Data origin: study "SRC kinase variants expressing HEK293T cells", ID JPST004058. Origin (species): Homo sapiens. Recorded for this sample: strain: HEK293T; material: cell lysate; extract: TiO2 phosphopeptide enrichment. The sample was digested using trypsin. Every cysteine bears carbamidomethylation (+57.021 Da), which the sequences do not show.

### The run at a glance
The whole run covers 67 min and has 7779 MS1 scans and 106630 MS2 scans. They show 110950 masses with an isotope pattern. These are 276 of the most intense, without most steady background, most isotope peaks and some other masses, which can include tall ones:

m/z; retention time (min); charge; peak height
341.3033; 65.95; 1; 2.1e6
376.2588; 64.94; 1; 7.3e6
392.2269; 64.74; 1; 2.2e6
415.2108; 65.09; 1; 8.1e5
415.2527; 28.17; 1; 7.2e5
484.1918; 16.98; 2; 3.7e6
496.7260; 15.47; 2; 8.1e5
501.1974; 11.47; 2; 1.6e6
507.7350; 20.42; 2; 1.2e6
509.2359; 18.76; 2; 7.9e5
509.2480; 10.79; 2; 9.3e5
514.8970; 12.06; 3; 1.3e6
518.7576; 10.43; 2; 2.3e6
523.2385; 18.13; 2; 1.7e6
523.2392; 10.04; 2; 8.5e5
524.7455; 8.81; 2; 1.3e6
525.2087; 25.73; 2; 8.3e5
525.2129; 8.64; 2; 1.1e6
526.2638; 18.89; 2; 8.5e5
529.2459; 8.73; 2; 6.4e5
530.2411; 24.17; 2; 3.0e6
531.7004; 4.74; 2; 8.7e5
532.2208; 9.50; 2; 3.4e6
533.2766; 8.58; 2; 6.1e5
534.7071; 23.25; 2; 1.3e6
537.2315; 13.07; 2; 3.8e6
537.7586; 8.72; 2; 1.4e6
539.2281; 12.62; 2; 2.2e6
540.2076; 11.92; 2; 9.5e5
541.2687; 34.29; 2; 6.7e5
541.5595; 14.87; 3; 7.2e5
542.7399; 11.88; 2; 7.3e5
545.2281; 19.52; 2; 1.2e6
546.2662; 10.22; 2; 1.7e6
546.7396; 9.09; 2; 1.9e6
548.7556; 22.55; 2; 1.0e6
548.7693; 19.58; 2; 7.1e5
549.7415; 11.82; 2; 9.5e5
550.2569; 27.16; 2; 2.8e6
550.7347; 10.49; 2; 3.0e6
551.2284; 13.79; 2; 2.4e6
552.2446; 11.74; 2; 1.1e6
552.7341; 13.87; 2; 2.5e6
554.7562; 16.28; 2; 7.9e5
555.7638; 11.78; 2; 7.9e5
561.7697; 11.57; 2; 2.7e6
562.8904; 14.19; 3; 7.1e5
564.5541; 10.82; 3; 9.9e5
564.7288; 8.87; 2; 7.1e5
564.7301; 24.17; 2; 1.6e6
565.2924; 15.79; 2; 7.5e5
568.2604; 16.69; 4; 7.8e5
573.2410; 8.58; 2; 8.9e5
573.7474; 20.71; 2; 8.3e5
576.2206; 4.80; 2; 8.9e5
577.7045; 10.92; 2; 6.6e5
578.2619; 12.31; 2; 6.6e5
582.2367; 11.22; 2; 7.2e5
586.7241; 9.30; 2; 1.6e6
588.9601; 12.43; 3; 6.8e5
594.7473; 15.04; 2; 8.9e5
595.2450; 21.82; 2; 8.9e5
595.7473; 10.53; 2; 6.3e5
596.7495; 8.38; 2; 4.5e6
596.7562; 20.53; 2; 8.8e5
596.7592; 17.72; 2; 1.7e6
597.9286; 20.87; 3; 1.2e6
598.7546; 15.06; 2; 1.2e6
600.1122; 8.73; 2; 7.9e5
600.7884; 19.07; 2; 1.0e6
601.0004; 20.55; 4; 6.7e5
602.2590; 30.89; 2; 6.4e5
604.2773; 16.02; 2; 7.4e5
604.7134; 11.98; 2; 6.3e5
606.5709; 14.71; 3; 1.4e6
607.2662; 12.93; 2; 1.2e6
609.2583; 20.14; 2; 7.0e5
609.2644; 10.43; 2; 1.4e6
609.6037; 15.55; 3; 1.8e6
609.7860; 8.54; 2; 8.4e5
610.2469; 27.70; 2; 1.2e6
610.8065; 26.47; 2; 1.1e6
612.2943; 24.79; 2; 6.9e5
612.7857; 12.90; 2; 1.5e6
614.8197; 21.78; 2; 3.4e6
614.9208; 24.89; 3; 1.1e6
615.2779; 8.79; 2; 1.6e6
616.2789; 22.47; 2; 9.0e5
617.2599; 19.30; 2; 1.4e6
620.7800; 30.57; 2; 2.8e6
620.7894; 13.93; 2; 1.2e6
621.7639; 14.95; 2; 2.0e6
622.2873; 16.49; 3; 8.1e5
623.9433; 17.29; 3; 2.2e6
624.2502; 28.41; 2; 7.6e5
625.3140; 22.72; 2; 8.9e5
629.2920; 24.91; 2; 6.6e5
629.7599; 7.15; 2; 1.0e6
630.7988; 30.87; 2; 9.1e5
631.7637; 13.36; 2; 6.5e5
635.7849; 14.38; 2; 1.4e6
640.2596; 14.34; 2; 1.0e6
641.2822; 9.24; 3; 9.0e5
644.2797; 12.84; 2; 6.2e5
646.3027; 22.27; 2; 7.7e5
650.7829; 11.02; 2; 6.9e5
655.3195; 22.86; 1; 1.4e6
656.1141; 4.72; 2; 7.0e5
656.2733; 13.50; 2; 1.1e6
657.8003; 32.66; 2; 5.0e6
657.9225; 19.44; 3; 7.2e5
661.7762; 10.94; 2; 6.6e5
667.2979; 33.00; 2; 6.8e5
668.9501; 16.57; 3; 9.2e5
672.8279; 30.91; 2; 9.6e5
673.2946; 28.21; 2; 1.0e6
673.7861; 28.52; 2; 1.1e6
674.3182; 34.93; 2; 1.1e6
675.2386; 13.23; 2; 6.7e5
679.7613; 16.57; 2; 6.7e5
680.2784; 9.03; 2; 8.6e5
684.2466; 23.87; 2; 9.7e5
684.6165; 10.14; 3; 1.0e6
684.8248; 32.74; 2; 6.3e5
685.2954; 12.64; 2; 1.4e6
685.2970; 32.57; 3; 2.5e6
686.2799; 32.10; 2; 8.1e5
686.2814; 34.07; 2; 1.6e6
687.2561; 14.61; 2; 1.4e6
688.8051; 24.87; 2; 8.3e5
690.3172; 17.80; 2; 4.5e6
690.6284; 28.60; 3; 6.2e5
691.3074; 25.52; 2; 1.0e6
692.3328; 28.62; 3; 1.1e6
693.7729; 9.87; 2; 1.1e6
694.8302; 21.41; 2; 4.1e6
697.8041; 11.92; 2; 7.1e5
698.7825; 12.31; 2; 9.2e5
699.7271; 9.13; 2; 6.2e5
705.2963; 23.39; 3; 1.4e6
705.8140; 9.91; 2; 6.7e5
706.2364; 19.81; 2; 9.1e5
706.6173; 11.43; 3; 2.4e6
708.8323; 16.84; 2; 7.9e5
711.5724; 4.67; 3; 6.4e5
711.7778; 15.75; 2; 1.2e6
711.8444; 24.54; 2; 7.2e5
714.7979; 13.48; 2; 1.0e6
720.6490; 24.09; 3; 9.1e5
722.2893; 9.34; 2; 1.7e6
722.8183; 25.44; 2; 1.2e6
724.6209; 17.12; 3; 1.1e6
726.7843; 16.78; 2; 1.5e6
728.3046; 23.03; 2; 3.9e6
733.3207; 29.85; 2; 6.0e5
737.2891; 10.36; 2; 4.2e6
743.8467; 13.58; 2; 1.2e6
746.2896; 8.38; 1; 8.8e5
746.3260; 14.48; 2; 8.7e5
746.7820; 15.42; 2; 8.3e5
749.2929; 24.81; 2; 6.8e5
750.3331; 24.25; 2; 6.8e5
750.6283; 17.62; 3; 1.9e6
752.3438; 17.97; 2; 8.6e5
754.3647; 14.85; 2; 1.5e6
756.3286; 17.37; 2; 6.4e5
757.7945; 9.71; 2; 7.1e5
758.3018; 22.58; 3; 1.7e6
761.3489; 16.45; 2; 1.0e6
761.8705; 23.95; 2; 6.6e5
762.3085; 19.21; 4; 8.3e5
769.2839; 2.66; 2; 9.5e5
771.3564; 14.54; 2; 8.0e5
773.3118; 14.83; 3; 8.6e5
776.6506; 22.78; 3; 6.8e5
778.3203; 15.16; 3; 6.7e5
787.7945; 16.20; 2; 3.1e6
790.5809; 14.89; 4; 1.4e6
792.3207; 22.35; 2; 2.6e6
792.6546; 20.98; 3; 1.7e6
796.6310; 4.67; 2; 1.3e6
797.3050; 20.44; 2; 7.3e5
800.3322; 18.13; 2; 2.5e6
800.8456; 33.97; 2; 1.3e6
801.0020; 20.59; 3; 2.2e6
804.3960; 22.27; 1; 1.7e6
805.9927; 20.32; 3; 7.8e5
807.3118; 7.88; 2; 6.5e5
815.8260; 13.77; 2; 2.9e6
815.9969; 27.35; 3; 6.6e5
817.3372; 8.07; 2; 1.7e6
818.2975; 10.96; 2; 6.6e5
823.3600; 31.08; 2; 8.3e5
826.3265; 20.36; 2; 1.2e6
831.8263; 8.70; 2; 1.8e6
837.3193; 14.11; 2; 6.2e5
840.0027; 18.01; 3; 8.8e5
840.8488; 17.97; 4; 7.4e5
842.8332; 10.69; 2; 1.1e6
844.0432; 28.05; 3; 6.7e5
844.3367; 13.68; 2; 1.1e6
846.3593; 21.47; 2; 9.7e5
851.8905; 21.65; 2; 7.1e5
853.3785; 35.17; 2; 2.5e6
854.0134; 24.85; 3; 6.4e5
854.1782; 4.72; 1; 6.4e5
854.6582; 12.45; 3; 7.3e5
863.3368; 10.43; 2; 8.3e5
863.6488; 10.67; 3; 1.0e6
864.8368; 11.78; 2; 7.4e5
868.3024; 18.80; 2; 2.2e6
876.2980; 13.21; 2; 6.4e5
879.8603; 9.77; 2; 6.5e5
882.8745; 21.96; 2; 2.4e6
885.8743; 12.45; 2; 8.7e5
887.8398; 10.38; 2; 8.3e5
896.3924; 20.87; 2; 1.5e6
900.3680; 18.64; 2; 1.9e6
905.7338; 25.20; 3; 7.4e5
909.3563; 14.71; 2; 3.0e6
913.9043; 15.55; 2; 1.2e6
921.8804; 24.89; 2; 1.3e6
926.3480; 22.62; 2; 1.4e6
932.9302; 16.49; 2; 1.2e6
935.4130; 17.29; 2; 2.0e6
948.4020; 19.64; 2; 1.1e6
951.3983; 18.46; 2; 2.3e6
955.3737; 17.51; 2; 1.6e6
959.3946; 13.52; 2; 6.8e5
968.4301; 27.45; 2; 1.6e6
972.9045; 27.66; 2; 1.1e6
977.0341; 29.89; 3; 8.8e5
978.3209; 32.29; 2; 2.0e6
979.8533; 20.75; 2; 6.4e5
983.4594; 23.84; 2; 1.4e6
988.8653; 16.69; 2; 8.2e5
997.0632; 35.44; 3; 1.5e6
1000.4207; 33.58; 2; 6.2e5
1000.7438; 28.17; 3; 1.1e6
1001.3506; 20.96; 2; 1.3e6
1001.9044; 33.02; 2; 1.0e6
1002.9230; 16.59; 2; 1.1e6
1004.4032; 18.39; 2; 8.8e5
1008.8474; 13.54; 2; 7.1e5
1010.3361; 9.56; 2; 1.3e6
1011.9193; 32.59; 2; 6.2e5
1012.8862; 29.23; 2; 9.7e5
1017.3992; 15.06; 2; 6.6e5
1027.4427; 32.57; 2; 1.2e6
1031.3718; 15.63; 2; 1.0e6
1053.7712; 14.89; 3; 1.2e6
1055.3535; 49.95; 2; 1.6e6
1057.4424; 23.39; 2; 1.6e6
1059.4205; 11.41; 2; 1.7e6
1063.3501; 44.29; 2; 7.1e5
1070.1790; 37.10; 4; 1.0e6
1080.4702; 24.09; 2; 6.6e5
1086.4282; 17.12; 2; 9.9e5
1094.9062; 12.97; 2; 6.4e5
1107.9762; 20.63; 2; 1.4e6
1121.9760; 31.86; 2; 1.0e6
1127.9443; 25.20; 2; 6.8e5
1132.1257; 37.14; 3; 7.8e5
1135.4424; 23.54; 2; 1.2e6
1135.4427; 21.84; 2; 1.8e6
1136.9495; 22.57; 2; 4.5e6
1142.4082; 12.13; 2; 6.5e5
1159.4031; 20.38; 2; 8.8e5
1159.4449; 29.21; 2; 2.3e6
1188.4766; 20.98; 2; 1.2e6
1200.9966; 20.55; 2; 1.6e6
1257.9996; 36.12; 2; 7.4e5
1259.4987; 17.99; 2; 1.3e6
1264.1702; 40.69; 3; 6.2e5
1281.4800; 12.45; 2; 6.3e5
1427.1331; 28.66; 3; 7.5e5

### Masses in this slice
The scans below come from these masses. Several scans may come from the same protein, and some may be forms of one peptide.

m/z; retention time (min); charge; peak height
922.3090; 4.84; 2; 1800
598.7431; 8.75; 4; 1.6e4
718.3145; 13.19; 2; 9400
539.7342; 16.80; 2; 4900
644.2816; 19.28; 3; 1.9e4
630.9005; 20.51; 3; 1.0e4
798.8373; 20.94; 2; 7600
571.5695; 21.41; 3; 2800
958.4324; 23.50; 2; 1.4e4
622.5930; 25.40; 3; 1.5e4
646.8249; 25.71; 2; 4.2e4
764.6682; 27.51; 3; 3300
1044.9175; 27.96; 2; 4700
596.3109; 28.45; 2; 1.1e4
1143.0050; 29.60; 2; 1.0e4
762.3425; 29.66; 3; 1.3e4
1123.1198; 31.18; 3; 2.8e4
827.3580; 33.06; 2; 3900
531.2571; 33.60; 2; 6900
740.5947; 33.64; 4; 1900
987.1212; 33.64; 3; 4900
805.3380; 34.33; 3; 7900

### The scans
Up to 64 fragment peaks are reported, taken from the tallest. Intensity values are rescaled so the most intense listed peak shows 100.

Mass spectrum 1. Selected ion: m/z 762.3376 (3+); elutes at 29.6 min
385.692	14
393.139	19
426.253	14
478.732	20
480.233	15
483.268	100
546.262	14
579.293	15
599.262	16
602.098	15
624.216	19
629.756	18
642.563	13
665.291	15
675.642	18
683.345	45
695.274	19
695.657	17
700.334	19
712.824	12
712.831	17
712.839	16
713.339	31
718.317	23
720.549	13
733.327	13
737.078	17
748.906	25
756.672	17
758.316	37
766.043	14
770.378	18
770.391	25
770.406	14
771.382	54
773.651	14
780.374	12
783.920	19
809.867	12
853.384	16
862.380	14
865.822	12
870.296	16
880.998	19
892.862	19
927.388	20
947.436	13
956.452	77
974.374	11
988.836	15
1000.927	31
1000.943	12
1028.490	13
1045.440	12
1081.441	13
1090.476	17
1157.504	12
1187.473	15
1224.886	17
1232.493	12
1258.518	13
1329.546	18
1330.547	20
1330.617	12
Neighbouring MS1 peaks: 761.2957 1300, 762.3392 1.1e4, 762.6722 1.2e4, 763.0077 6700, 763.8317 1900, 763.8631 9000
Fragment assignments: 483.268 y5 | 683.345 y7 +EA | 770.378 y8 +S | 385.692 y8²⁺ | 956.452 y9 +W | 478.732 y9²⁺ | 712.831 y15²⁺ | 1000.927 y21²⁺ | 1187.473 b14 | 1258.518 b15 +A | 1329.546 b16 +A | 579.293 b8-H3PO4 | 1330.547 b16 13C
Leading candidate: AAAAPGAS[Phospho]PSPGGDAAWSEAGPGPR
ID confidence: likely, 75%
Other contenders: AAAAPGASPS[Phospho]PGGDAAWSEAGPGPR, unlikely, 15%
Same sequence; the site is what is uncertain.
From: DNA mismatch repair protein Msh6 (MSH6, P52701)

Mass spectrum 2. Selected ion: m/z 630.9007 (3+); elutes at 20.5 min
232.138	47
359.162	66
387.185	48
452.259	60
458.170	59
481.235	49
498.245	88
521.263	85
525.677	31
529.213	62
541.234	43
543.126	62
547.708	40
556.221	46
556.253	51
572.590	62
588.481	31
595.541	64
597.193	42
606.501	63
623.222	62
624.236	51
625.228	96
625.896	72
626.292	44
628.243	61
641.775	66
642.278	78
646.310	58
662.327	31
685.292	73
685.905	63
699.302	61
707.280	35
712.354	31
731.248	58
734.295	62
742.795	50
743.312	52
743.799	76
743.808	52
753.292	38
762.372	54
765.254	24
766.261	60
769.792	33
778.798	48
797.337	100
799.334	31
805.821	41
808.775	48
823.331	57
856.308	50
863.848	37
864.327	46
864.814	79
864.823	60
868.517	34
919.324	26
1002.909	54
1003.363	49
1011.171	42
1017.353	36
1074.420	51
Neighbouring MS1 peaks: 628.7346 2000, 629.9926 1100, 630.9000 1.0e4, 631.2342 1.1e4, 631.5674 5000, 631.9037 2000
Fragment assignments: 232.138 y2 +GR | 458.170 y7²⁺ | 641.775 y11²⁺ | 685.292 y12²⁺ +S | 742.795 y13²⁺ +D | 765.254 b5 | 919.324 b7 +PG | 625.228 p-NH3³⁺ | 642.278 y11²⁺ 13C
Leading candidate: YY[Phospho]DSRPGGY[Phospho]GYGYGR
ID confidence: unlikely, 30%
Other contenders: Y[Phospho]YDSRPGGY[Phospho]GYGYGR, unlikely, 25%; YY[Phospho]DSRPGGYGY[Phospho]GYGR, unlikely, 20%; Y[Phospho]YDSRPGGYGY[Phospho]GYGR, unlikely, 10%; something unlisted, unlikely, 15%
Same sequence; the site is what is uncertain.
From: RNA-binding protein 3 (RBM3, P98179)

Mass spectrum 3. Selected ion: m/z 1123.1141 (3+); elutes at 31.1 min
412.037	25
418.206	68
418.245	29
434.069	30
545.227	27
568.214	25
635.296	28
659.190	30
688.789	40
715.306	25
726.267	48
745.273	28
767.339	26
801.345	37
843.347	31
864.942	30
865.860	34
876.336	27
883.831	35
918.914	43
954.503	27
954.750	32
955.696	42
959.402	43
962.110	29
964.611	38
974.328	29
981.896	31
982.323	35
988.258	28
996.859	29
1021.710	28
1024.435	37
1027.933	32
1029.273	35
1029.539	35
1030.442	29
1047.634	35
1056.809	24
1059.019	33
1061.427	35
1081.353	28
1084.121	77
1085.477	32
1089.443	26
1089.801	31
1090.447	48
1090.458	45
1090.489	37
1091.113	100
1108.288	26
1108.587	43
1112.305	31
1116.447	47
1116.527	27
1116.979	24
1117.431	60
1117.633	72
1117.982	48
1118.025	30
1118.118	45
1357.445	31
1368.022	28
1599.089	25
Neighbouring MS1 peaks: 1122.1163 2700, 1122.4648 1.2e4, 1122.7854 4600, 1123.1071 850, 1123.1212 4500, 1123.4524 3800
Fragment assignments: 418.206 y3 +NER | 767.339 y6 +SDF | 726.267 y12²⁺ | 883.831 y14²⁺ +EW | 996.859 y16-NH3²⁺ | 1090.447 p-H3PO4³⁺ | 1117.431 p-NH3³⁺
Leading candidate: TPDLSNQNSSDQANEEWET[Phospho]ASESSDFNER
ID confidence: unlikely, 20%
Other contenders: TPDLSNQNSSDQANEEWETASES[Phospho]SDFNER, unlikely, 15%; TPDLSNQNSSDQANEEWETAS[Phospho]ESSDFNER, unlikely, 15%; something unlisted, possible, 50%
Same sequence; the site is what is uncertain.
From: Protein PRRC2C (PRRC2C, Q9Y520), if the peptide is right

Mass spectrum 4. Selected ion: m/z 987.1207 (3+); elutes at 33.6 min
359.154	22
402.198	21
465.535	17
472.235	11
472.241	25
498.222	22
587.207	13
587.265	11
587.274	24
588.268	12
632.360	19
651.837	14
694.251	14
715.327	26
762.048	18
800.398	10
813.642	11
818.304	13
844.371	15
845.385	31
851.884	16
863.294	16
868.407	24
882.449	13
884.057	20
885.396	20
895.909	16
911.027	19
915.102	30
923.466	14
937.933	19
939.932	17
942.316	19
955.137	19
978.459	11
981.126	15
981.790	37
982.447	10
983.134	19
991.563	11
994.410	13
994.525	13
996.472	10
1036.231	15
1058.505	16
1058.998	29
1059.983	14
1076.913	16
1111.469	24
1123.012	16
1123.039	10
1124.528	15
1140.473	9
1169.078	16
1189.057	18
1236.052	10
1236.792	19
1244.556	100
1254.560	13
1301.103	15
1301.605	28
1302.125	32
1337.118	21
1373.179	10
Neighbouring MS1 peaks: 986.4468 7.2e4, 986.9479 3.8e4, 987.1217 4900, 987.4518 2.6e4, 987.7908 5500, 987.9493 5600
Fragment assignments: 851.884 y14²⁺ | 937.933 y16²⁺ +TA | 1058.505 y18²⁺ +QI | 1123.012 y19²⁺ +E | 1244.556 y21²⁺ +DQ | 1301.103 y22²⁺ +L | 915.102 y24³⁺ +AA | 359.154 b4 | 472.241 b5 +L | 587.265 b6 +D | 715.327 b7 +Q | 844.371 b8 +E | 1254.560 b22²⁺ | 1236.052 y21-NH3²⁺ | 981.126 p-H2O³⁺ | 1058.998 y18²⁺ 13C | 1301.605 y22²⁺ 13C
Leading candidate: SEAALDQEQITAAY[Phospho]SVEHNQLEAHPK
ID confidence: probable, 90%
From: Protein PRRC2C (PRRC2C, Q9Y520)

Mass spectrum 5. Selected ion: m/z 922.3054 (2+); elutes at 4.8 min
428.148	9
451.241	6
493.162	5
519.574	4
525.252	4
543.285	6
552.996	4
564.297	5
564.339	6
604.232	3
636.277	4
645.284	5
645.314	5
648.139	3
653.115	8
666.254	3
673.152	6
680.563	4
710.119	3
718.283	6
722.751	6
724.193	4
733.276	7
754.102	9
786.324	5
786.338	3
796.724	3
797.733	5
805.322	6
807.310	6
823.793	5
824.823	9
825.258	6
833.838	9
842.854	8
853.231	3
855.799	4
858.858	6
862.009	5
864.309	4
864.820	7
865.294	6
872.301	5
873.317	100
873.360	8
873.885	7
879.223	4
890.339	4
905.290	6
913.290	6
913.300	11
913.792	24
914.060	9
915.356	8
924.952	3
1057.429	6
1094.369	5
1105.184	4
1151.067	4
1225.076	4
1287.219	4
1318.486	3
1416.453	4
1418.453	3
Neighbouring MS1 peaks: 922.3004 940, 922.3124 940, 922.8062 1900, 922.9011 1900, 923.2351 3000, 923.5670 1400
Fragment assignments: 428.148 y4 | 724.193 y6 +T[Phospho]D | 853.231 y7 +E | 604.232 b5 | 733.276 b6 +E | 1416.453 b11 | 1318.486 b11-H3PO4 | 873.317 p-H3PO4²⁺ | 913.300 p-H2O²⁺ | 913.792 p-NH3²⁺
Leading candidate: CEGKEEEEET[Phospho]DGS[Phospho]GK
ID confidence: probable, 90%
From: Chromodomain-helicase-DNA-binding protein 7 (CHD7, Q9P2D1)

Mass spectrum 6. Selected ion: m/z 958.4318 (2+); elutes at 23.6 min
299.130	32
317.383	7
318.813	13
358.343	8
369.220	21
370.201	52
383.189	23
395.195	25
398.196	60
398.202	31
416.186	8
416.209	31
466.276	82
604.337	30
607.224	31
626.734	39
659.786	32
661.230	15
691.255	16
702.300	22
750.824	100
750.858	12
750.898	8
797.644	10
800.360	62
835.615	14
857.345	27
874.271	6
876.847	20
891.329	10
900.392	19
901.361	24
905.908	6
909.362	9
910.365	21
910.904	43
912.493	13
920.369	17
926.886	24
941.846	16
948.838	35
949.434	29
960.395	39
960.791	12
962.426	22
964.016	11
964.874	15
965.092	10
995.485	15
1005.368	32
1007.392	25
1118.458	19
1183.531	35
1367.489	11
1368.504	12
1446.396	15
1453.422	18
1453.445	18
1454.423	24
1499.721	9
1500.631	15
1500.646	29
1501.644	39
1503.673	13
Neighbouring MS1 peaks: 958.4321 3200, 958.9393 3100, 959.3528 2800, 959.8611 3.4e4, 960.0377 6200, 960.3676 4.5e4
Fragment assignments: 891.329 y7 | 1005.368 y8 +N | 1118.458 y9 +I | 702.300 y12²⁺ +SPT | 1500.646 y13 +P | 750.824 y13²⁺ | 800.360 y14²⁺ +V | 416.209 b4 | 905.908 y16-H2O²⁺ | 299.130 b3-H2O | 398.202 b4-H2O | 949.434 p-H2O²⁺ | 383.189 int PSPT | 1501.644 y13 13C
Leading candidate: SQTVPSPTINNSGQY[Phospho]SR
ID confidence: possible, 60%
Other contenders: SQTVPSPTINNSGQYS[Phospho]R, unlikely, 15%; SQTVPSPTINNS[Phospho]GQYSR, unlikely, 15%
Same sequence; the site is what is uncertain.
From: Chromodomain-helicase-DNA-binding protein 7 (CHD7, Q9P2D1)

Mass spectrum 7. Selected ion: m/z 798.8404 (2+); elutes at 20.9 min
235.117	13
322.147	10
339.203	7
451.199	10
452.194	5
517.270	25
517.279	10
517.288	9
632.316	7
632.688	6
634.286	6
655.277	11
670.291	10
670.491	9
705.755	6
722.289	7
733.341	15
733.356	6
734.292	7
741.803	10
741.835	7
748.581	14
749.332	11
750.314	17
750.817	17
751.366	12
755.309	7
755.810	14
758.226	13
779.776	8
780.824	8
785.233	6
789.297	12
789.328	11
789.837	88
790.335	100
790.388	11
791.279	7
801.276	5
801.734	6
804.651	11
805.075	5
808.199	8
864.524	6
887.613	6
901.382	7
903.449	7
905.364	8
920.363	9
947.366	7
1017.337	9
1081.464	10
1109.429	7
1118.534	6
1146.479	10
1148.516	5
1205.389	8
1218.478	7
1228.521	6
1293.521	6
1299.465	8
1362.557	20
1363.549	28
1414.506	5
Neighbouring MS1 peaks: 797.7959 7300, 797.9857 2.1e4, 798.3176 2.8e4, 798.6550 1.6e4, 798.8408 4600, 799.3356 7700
Fragment assignments: 517.270 y4 | 733.341 y6 +TD | 903.449 y8 +GL | 1146.479 y9 +Y[Phospho] | 1362.557 y11 +SE | 750.314 y12²⁺ +H | 235.117 b2 +PH | 322.147 b3 +S | 451.199 b4 +E | 1293.521 b11 | 741.803 y12-NH3²⁺ | 947.366 b8-H2O | 789.837 p-H2O²⁺ | 790.335 p-NH3²⁺ | 750.817 y12²⁺ 13C | 1363.549 y11 13C
Leading candidate: PHSEY[Phospho]GLTDNVER
ID confidence: confident, 99%
From: Protein dpy-30 homolog (DPY30, Q9C005)

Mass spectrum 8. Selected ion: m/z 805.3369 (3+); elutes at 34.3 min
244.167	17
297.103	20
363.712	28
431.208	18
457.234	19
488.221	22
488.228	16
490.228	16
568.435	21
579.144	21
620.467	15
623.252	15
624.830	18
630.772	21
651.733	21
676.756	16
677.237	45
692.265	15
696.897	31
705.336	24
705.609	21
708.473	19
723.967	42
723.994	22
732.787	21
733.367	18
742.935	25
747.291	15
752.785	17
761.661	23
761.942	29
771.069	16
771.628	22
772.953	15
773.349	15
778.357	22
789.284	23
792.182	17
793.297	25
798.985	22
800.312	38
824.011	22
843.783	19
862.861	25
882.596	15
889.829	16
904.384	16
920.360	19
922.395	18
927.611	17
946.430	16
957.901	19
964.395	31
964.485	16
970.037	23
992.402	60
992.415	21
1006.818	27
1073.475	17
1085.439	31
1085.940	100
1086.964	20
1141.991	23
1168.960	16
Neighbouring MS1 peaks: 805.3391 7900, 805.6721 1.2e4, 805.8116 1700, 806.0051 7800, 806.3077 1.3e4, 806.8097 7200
Fragment assignments: 244.167 y2 +PK | 862.861 y14²⁺ | 920.360 y15²⁺ +D | 992.402 y17²⁺ +GS | 1085.439 y18²⁺ +W | 723.967 y18³⁺ | 1141.991 y19²⁺ +L | 761.661 y19³⁺ | 431.208 b3 +MLW | 488.228 b4 +G | 732.787 b12²⁺ | 1085.940 b18²⁺
Leading candidate: MLWGSDPY[Phospho]PHAEPQQATT[Phospho]PK
ID confidence: possible, 55%
Other contenders: MLWGSDPY[Phospho]PHAEPQQAT[Phospho]TPK, unlikely, 25%; MLWGSDPYPHAEPQQAT[Phospho]T[Phospho]PK, unlikely, 5%
Same sequence; the site is what is uncertain.
From: Protein PRRC2C (PRRC2C, Q9Y520)

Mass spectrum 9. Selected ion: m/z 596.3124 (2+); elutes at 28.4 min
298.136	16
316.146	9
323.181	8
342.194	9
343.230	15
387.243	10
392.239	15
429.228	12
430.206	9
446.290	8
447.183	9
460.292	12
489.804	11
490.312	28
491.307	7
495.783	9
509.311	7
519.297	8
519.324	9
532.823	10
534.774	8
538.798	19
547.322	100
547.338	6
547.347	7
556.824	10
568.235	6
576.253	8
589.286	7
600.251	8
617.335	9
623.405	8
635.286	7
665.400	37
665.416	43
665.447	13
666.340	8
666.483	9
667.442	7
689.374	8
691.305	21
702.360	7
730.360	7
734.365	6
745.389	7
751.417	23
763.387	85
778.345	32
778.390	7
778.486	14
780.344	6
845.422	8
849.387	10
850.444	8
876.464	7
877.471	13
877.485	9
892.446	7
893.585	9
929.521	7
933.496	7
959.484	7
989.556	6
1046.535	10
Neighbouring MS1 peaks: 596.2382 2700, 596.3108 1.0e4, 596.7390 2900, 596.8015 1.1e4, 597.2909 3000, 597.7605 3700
Fragment assignments: 343.230 y3 +PVK | 666.340 y5 +RS[Phospho] | 763.387 y6 +P | 876.464 y7 +L | 989.556 y8 +L | 538.798 y9²⁺ +S | 316.146 b3 +DSL | 429.228 b4 +L | 849.387 b7 +PRS[Phospho] | 665.416 y6-H3PO4 | 745.389 y6-H2O | 778.486 y7-H3PO4 | 446.290 y8-H3PO4²⁺ | 489.804 y9-H3PO4²⁺ | 298.136 b3-H2O | 751.417 b7-H3PO4 | 547.322 p-H3PO4²⁺
Leading candidate: DSLLPRS[Phospho]PVK
ID confidence: confident, 99%
From: Zinc finger E-box-binding homeobox 2 (ZEB2, O60315)

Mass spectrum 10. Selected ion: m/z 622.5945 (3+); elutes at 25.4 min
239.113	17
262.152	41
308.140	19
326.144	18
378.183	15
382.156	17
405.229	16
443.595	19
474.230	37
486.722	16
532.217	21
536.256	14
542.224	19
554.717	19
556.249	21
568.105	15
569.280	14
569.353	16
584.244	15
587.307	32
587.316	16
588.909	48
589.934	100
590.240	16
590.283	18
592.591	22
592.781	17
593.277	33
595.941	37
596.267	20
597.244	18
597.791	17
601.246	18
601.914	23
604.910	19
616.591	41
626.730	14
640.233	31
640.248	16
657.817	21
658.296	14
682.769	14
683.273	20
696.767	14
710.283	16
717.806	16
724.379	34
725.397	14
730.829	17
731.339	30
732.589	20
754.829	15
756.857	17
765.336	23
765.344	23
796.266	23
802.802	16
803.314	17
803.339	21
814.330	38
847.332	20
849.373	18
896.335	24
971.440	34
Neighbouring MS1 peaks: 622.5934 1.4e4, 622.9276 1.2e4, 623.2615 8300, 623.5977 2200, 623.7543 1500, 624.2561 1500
Fragment assignments: 262.152 y2 +SR | 474.230 y4 +PD | 587.316 y5 +L | 724.379 y6 +H | 971.440 y8 +SC | 592.781 y10²⁺ +NV | 730.829 y12²⁺ +FE | 814.330 y13²⁺ +S[Phospho] | 588.909 y14³⁺ +H | 239.113 b2 +TH | 796.266 b6 | 640.233 b10²⁺ | 696.767 b11²⁺ +L | 802.802 b13²⁺ +PD | 765.344 y13-H3PO4²⁺ | 308.140 b3-H3PO4 | 584.244 b5-H3PO4 | 589.934 p-H3PO4³⁺ | 616.591 p-H2O³⁺
Leading candidate: THS[Phospho]FENVSCHLPDSR
ID confidence: confident, 98%
From: DENN domain-containing protein 4C (DENND4C, Q5VZ89)

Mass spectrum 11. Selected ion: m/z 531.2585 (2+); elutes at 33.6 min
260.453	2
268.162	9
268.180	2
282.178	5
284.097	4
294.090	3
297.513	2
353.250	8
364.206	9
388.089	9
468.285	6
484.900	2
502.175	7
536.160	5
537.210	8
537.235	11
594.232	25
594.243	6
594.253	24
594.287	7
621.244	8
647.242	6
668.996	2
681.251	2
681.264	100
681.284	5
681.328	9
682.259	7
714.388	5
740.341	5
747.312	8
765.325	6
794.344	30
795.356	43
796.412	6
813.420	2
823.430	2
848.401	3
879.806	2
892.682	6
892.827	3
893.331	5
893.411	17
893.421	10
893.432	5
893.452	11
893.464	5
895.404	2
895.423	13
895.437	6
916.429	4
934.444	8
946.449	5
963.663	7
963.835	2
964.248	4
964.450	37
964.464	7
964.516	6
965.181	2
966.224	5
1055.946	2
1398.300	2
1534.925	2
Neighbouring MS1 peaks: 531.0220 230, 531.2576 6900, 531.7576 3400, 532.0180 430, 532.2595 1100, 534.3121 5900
Fragment assignments: 537.210 y3 +Y[Phospho]FK | 594.232 y4 +G | 681.264 y5 +S | 794.344 y6 +L | 893.421 y7 +V | 964.450 y8 +A | 268.162 b3 +PAV | 468.285 b5 +LS | 946.449 y8-H2O | 388.089 int SGY[Phospho]
Leading candidate: PAVLSGY[Phospho]FK
ID confidence: confident, 99%
From: Protein PRRC2C (PRRC2C, Q9Y520)

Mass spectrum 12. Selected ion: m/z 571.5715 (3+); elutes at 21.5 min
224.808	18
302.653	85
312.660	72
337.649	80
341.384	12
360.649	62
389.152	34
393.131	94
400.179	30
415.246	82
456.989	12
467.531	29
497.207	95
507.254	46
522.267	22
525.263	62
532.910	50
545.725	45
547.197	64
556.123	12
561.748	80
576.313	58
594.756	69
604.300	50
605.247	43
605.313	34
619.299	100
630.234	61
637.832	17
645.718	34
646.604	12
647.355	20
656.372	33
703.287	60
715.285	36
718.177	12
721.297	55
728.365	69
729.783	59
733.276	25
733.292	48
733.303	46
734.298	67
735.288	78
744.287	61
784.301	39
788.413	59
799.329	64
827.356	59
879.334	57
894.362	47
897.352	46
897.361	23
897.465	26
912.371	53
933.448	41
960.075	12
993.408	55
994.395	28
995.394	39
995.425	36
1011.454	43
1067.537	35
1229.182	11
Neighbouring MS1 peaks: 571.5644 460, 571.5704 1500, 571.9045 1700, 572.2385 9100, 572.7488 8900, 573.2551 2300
Fragment assignments: 547.197 y3 +Y[Phospho]ER | 733.292 y5 +SV | 993.408 y7 +PY | 497.207 y7²⁺ | 545.725 y8²⁺ +P | 360.649 b6²⁺ | 715.285 y5-H2O | 879.334 y6-NH3 | 525.263 b5-H3PO4 | 799.329 b7-H2O | 400.179 b7-H2O²⁺
Leading candidate: ESKT[Phospho]PPPYSVY[Phospho]ER
ID confidence: possible, 60%
Other contenders: ES[Phospho]KTPPPYSVY[Phospho]ER, unlikely, 30%
Same sequence; the site is what is uncertain.
From: Dedicator of cytokinesis protein 4 (DOCK4, Q8N1I0)

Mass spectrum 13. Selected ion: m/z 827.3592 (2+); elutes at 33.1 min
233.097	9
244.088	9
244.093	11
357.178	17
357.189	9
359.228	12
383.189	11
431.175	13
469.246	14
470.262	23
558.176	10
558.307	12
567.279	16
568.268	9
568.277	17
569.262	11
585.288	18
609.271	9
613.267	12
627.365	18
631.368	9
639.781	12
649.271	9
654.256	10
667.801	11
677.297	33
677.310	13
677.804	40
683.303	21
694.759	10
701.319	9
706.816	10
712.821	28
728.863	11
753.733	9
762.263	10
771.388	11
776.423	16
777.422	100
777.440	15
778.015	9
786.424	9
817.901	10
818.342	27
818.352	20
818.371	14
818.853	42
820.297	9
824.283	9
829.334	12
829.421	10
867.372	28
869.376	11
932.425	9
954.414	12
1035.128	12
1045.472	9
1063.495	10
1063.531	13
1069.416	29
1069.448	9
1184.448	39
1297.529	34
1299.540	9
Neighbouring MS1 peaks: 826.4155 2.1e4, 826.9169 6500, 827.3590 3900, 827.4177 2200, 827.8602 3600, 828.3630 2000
Fragment assignments: 867.372 y7 | 954.414 y8 +S | 1069.416 y9 +D | 1184.448 y10 +D | 1297.529 y11 +L | 649.271 y11²⁺ | 244.093 b2 +QD | 357.178 b3 +I | 470.262 b4 +L | 585.288 b5 +D | 567.279 b5-H2O | 568.268 b5-NH3 | 818.352 p-H2O²⁺ | 818.853 p-NH3²⁺ | 431.175 int LDDS
Leading candidate: QDILDDSGY[Phospho]VSAYK
ID confidence: possible, 55%
Other contenders: QDILDDSGYVSAY[Phospho]K, unlikely, 35%
Same sequence; the site is what is uncertain.
From: Tubulin polymerization-promoting protein family member 3 (TPPP3, Q9BW30)

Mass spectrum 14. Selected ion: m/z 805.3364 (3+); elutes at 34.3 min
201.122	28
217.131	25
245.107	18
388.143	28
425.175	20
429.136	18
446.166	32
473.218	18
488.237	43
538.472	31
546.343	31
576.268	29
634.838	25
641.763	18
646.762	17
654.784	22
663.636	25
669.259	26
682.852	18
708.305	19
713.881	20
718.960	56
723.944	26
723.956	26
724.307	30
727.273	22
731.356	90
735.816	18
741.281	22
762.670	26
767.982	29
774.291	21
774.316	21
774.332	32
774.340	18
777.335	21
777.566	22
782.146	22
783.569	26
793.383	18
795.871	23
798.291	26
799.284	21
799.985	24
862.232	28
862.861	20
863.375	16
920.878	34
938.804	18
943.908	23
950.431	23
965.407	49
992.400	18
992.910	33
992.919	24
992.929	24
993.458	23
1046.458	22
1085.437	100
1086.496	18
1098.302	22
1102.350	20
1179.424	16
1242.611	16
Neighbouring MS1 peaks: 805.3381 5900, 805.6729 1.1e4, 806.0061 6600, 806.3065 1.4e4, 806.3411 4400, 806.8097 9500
Fragment assignments: 425.175 y3 +T[Phospho]PK | 950.431 y8 | 862.861 y14²⁺ | 992.400 y17²⁺ +GSD | 1085.437 y18²⁺ +W | 723.956 y18³⁺ | 488.237 b4 | 708.305 y6-NH3 | 992.910 y17²⁺ 13C
Leading candidate: MLWGSDPY[Phospho]PHAEPQQATT[Phospho]PK
ID confidence: likely, 75%
Other contenders: MLWGSDPY[Phospho]PHAEPQQAT[Phospho]TPK, unlikely, 15%; something unlisted, unlikely, 10%
Same sequence; the site is what is uncertain.
From: Protein PRRC2C (PRRC2C, Q9Y520)

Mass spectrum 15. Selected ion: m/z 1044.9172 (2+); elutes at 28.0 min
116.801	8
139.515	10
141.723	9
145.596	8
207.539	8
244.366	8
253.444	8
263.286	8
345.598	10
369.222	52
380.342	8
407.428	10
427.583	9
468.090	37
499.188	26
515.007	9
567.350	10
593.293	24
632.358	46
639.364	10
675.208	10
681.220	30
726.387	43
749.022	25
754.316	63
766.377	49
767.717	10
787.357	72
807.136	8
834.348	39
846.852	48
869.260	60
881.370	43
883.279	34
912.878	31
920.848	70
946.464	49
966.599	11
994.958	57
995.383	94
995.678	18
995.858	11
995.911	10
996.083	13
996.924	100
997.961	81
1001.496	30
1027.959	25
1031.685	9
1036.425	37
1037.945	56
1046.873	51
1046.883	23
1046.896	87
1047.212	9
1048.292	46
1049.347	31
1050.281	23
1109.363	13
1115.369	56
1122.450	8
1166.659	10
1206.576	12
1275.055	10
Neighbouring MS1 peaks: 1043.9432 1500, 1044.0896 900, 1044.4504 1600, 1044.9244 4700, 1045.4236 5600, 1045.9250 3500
Fragment assignments: 726.387 y6 | 1206.576 y10 | 681.220 b6 | 883.279 b8 +SD
Leading candidate: T[Phospho]ASPEDSDMPDHDLEPPR
ID confidence: unlikely, 35%
Other contenders: TAS[Phospho]PEDSDMPDHDLEPPR, unlikely, 20%; something unlisted, possible, 45%
Same sequence; the site is what is uncertain.
From: E3 ubiquitin-protein ligase UBR5 (UBR5, O95071), if the peptide is right

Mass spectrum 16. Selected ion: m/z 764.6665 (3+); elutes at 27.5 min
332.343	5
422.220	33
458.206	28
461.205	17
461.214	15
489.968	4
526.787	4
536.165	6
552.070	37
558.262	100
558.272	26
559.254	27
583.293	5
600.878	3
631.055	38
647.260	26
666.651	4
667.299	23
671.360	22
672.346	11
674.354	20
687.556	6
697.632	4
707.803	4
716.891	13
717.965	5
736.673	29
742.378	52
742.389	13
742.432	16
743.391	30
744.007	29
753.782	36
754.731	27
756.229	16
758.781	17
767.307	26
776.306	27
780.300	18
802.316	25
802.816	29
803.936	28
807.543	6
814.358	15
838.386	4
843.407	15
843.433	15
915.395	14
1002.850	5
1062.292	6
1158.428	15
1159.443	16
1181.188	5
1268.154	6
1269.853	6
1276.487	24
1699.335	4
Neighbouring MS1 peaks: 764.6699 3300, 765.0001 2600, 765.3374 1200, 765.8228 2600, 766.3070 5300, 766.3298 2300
Fragment assignments: 461.214 y4 | 558.262 y5 +P | 671.360 y6 +L | 742.389 y7 +A | 843.433 y8 +T | 422.220 y8²⁺ | 814.358 b7 | 915.395 b8 +T | 1158.428 b9 +Y[Phospho]
Leading candidate: TPQQEETTY[Phospho]YQTALPGNDR
ID confidence: likely, 75%
Other contenders: TPQQEETTYY[Phospho]QTALPGNDR, unlikely, 10%; something unlisted, unlikely, 15%
Same sequence; the site is what is uncertain.
From: Ubiquitin carboxyl-terminal hydrolase 25 (USP25, Q9UHP3)

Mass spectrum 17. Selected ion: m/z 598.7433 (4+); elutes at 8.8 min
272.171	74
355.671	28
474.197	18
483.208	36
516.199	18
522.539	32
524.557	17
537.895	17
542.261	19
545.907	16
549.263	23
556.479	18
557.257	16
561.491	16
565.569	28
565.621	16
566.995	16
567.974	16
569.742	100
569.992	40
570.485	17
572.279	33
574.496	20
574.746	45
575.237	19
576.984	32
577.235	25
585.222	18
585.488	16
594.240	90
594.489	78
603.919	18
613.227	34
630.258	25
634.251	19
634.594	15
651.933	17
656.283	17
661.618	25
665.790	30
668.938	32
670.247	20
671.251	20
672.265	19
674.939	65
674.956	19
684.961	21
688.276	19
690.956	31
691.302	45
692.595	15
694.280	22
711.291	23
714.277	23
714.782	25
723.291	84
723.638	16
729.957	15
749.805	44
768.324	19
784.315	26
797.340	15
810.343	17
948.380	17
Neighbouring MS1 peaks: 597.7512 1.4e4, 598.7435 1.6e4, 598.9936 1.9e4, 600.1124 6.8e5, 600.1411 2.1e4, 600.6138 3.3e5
Fragment assignments: 272.171 y2 +PR | 714.277 y13²⁺ | 694.280 y20³⁺ | 723.291 y21³⁺ +S | 576.984 y22⁴⁺ +H | 585.222 b6 | 483.208 b10²⁺ | 651.933 b20³⁺ | 572.279 y6-H3PO4 | 810.343 b9-H2O | 474.197 b10-H2O²⁺ | 784.315 b16-H2O²⁺ | 594.240 p-H2O⁴⁺ | 594.489 p-NH3⁴⁺ | 577.235 y22⁴⁺ 13C | 714.782 y13²⁺ 13C
Leading candidate: SHSDASVGSHSSTESEHGSSS[Phospho]PR
ID confidence: likely, 75%
Other contenders: SHSDASVGSHSSTESEHGSS[Phospho]SPR, unlikely, 10%; something unlisted, unlikely, 15%
Same sequence; the site is what is uncertain.
From: Dynamin-binding protein (DNMBP, Q6XZF7)

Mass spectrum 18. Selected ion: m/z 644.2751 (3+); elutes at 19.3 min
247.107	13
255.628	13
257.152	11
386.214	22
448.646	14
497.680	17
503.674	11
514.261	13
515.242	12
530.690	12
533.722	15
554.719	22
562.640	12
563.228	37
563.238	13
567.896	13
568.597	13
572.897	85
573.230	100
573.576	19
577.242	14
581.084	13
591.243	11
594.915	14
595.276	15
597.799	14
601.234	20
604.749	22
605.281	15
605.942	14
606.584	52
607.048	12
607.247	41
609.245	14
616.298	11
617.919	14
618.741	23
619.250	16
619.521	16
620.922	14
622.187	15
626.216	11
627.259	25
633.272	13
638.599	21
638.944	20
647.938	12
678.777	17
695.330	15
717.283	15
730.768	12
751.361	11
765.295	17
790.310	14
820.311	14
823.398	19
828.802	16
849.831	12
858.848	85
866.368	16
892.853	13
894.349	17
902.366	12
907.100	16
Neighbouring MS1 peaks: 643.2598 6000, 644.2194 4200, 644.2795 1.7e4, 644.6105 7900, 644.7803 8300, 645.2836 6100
Fragment assignments: 695.330 y5 | 823.398 y6 +Q | 790.310 y11²⁺ | 858.848 y12²⁺ +H | 572.897 y12³⁺ | 606.584 y13³⁺ +T | 751.361 b6 | 554.719 b8²⁺ +Y[Phospho]N | 618.741 b9²⁺ +Q | 892.853 b13²⁺ | 514.261 y4-H2O | 515.242 y4-NH3 | 849.831 y12-H2O²⁺ | 820.311 b12-NH3²⁺ | 638.599 p-NH3³⁺ | 573.230 y12³⁺ 13C
Leading candidate: LTHFDHY[Phospho]NQYEQQK
ID confidence: probable, 90%
From: Chromodomain-helicase-DNA-binding protein 7 (CHD7, Q9P2D1)

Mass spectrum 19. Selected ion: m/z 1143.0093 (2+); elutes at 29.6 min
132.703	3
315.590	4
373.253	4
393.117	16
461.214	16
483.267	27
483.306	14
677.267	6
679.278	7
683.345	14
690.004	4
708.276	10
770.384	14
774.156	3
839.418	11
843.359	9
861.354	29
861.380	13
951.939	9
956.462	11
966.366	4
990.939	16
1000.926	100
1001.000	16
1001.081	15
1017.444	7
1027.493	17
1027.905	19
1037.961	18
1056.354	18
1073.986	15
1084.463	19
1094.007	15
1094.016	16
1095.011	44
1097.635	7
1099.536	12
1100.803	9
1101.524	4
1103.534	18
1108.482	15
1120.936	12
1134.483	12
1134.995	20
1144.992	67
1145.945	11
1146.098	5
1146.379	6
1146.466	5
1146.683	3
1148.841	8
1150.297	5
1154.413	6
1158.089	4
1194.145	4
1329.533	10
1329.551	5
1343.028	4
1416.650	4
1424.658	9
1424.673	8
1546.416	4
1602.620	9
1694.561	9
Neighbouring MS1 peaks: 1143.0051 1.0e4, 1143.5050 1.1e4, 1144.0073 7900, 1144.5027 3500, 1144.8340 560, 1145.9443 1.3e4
Fragment assignments: 483.267 y5 | 683.345 y7 +EA | 770.384 y8 +S | 956.462 y9 +W | 1027.493 y10 +A | 1424.658 y15 | 1000.926 y21²⁺ | 677.267 b8 | 861.354 b10 +PS | 1329.551 b16 | 951.939 y21-H3PO4²⁺ | 1094.016 p-H3PO4²⁺ | 1134.483 p-NH3²⁺ | 393.117 int PGAS[Phospho]
Leading candidate: AAAAPGAS[Phospho]PSPGGDAAWSEAGPGPR
ID confidence: probable, 85%
Other contenders: AAAAPGASPS[Phospho]PGGDAAWSEAGPGPR, unlikely, 5%
Same sequence; the site is what is uncertain.
From: DNA mismatch repair protein Msh6 (MSH6, P52701)

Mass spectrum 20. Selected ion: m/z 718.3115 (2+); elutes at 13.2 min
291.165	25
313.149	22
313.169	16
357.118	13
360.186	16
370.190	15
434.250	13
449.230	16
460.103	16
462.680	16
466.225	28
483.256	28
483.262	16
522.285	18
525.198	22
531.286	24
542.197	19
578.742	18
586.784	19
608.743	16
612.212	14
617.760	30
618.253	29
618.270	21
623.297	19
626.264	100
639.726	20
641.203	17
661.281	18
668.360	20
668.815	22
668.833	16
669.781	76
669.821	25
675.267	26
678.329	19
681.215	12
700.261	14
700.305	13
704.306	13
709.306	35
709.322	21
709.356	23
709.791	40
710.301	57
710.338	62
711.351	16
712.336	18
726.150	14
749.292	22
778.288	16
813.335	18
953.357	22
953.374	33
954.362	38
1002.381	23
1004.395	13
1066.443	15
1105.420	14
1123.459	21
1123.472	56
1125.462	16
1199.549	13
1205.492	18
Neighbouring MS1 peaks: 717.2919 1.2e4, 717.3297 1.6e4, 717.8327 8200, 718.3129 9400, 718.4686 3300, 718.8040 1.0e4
Fragment assignments: 291.165 y3 +SGK | 449.230 y5 +AS | 623.297 y7 +SS | 953.357 y9 +Y[Phospho]S | 1066.443 y10 +L | 1123.472 y11 +G | 626.264 y12²⁺ +Q | 669.781 y13²⁺ +S | 313.149 b3 +PSQ | 483.256 b5 +GL | 360.186 y4-H2O | 466.225 b5-NH3 | 709.306 p-H2O²⁺ | 709.791 p-NH3²⁺ | 542.197 int QGLY[Phospho]
Leading candidate: PSQGLY[Phospho]SSSASSGK
ID confidence: confident, 98%
From: E3 ubiquitin-protein ligase UBR5 (UBR5, O95071)

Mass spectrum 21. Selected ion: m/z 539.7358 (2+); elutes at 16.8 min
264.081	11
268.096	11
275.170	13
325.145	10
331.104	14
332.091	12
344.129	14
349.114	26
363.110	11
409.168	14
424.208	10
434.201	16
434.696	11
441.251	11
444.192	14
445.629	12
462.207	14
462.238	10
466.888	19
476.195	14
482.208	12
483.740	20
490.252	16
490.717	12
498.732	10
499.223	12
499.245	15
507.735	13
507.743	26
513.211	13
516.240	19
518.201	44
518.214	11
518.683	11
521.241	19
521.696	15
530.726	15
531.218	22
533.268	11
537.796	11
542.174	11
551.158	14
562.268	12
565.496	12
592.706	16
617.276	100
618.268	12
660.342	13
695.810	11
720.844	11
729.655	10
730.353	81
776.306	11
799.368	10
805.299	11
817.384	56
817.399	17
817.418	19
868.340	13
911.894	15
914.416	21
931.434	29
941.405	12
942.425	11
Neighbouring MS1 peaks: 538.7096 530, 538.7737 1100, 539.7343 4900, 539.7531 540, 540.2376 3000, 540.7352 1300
Fragment assignments: 275.170 y2 +QK | 518.201 y3 +Y[Phospho] | 617.276 y4 +V | 730.353 y5 +I | 817.384 y6 +S | 931.434 y7 +N | 349.114 b3 +M[Oxidation]NS | 462.207 b4 +I | 799.368 y6-H2O | 914.416 y7-NH3 | 331.104 b3-H2O | 332.091 b3-NH3 | 444.192 b4-H2O | 507.735 p-CH4SO²⁺ | 530.726 p-H2O²⁺ | 531.218 p-NH3²⁺
Leading candidate: M[Oxidation]NSIVY[Phospho]QK
ID confidence: confident, 99%
From: Protein PRRC2C (PRRC2C, Q9Y520)

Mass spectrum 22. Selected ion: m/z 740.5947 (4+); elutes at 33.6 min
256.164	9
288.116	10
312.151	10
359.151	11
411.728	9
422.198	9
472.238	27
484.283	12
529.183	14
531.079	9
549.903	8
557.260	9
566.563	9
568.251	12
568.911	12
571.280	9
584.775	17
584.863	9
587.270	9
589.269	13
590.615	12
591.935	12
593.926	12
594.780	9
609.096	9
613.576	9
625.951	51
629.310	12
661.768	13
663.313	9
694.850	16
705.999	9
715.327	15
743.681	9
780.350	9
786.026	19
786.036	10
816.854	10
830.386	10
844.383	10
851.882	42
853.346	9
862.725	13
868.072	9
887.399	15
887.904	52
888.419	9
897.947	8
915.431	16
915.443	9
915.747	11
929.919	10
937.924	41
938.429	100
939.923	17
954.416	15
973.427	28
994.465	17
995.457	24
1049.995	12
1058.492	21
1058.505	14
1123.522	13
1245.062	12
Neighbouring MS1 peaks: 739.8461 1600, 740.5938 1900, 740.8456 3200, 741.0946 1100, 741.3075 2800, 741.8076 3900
The same neutral mass as scan 4, at another charge and at about the same time. Shared peaks include that scan's b4, b5, b6, b7, y14²⁺, y16²⁺ and y18²⁺.
Fragment assignments: 411.728 y7²⁺ | 694.850 y12²⁺ | 851.882 y14²⁺ +AY[Phospho] | 568.251 y14³⁺ | 887.399 y15²⁺ +A | 591.935 y15³⁺ | 937.924 y16²⁺ +T | 994.465 y17²⁺ +I | 663.313 y17³⁺ | 1058.492 y18²⁺ +Q | 705.999 y18³⁺ | 288.116 b3 +SEA | 359.151 b4 +A | 472.238 b5 +L | 587.270 b6 +D | 715.327 b7 +Q | 938.429 b25³⁺ | 1049.995 y18-NH3²⁺ | 954.416 b9-H2O | 256.164 int AAL
Leading candidate: SEAALDQEQITAAY[Phospho]SVEHNQLEAHPK
ID confidence: confident, 99%
From: Protein PRRC2C (PRRC2C, Q9Y520)

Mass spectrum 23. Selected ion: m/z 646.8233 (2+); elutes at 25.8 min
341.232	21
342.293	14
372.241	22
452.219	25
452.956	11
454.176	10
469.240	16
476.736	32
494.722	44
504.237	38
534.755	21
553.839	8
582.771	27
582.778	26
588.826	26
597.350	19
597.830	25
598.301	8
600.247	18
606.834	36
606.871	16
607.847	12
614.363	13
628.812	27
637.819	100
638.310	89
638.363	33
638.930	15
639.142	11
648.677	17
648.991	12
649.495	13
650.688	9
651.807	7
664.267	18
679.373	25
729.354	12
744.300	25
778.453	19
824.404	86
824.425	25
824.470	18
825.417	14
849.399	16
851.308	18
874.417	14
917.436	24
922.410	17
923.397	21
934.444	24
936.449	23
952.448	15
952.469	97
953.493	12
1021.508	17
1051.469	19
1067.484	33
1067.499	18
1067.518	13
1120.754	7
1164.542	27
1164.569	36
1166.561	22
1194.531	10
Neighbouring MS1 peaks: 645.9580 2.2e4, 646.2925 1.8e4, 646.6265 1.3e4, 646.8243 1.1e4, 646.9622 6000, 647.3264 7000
Fragment assignments: 824.404 y6 | 952.469 y7 +Q | 476.736 y7²⁺ | 1067.499 y8 +D | 1164.542 y9 +P | 582.778 y9²⁺ | 469.240 b4 | 679.373 b6 +PL | 922.410 b7 +Y[Phospho] | 452.219 b4-NH3 | 597.830 p-H3PO4²⁺ | 637.819 p-H2O²⁺ | 638.310 p-NH3²⁺ | 454.176 int PLY[Phospho]
Leading candidate: KPDQPLY[Phospho]VPR
ID confidence: confident, 99%
From: R3H and coiled-coil domain-containing protein 1 (R3HCC1, Q9Y3T6)

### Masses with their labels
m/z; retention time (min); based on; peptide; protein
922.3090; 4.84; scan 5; CEGKEEEEET[Phospho]DGS[Phospho]GK; CHD7
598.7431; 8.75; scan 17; SHSDASVGSHSSTESEHGSSS[Phospho]PR (site uncertain); DNMBP
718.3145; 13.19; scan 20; PSQGLY[Phospho]SSSASSGK; UBR5
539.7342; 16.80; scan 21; M[Oxidation]NSIVY[Phospho]QK; PRRC2C
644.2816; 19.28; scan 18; LTHFDHY[Phospho]NQYEQQK; CHD7
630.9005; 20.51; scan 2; YY[Phospho]DSRPGGY[Phospho]GYGYGR (site uncertain); RBM3
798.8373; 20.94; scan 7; PHSEY[Phospho]GLTDNVER; DPY30
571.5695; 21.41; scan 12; ESKT[Phospho]PPPYSVY[Phospho]ER (site uncertain); DOCK4
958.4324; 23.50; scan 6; SQTVPSPTINNSGQY[Phospho]SR (site uncertain); CHD7
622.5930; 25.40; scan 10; THS[Phospho]FENVSCHLPDSR; DENND4C
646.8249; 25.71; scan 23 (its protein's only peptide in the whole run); KPDQPLY[Phospho]VPR; R3HCC1 (rests on one peptide)
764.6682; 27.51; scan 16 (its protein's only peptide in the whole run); TPQQEETTY[Phospho]YQTALPGNDR (site uncertain); USP25 (rests on one peptide)
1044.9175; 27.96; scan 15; T[Phospho]ASPEDSDMPDHDLEPPR (only a guess); UBR5, if the peptide is right
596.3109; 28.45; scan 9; DSLLPRS[Phospho]PVK; ZEB2
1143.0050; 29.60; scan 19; AAAAPGAS[Phospho]PSPGGDAAWSEAGPGPR (site uncertain); MSH6
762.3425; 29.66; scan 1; AAAAPGAS[Phospho]PSPGGDAAWSEAGPGPR (site uncertain); MSH6
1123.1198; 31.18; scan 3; TPDLSNQNSSDQANEEWET[Phospho]ASESSDFNER (only a guess); PRRC2C, if the peptide is right
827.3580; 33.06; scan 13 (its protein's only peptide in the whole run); QDILDDSGY[Phospho]VSAYK (site uncertain); TPPP3 (rests on one peptide)
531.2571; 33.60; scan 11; PAVLSGY[Phospho]FK; PRRC2C
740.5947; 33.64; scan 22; SEAALDQEQITAAY[Phospho]SVEHNQLEAHPK; PRRC2C
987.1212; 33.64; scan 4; SEAALDQEQITAAY[Phospho]SVEHNQLEAHPK; PRRC2C
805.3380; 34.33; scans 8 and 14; MLWGSDPY[Phospho]PHAEPQQATT[Phospho]PK (site uncertain); PRRC2C

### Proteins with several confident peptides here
- Scans 4, 8, 11, 14, 21 and 22: 4 peptides of Protein PRRC2C (PRRC2C, Q9Y520). These scans cover residues 657-665, 805-824, 834-859 and 2702-2709 of its 2896 residues. Scan 3 may belong here too.
- Scans 5, 6 and 18: 3 peptides of Chromodomain-helicase-DNA-binding protein 7 (CHD7, Q9P2D1). These scans cover residues 66-79, 296-312 and 2187-2201 of its 2997 residues.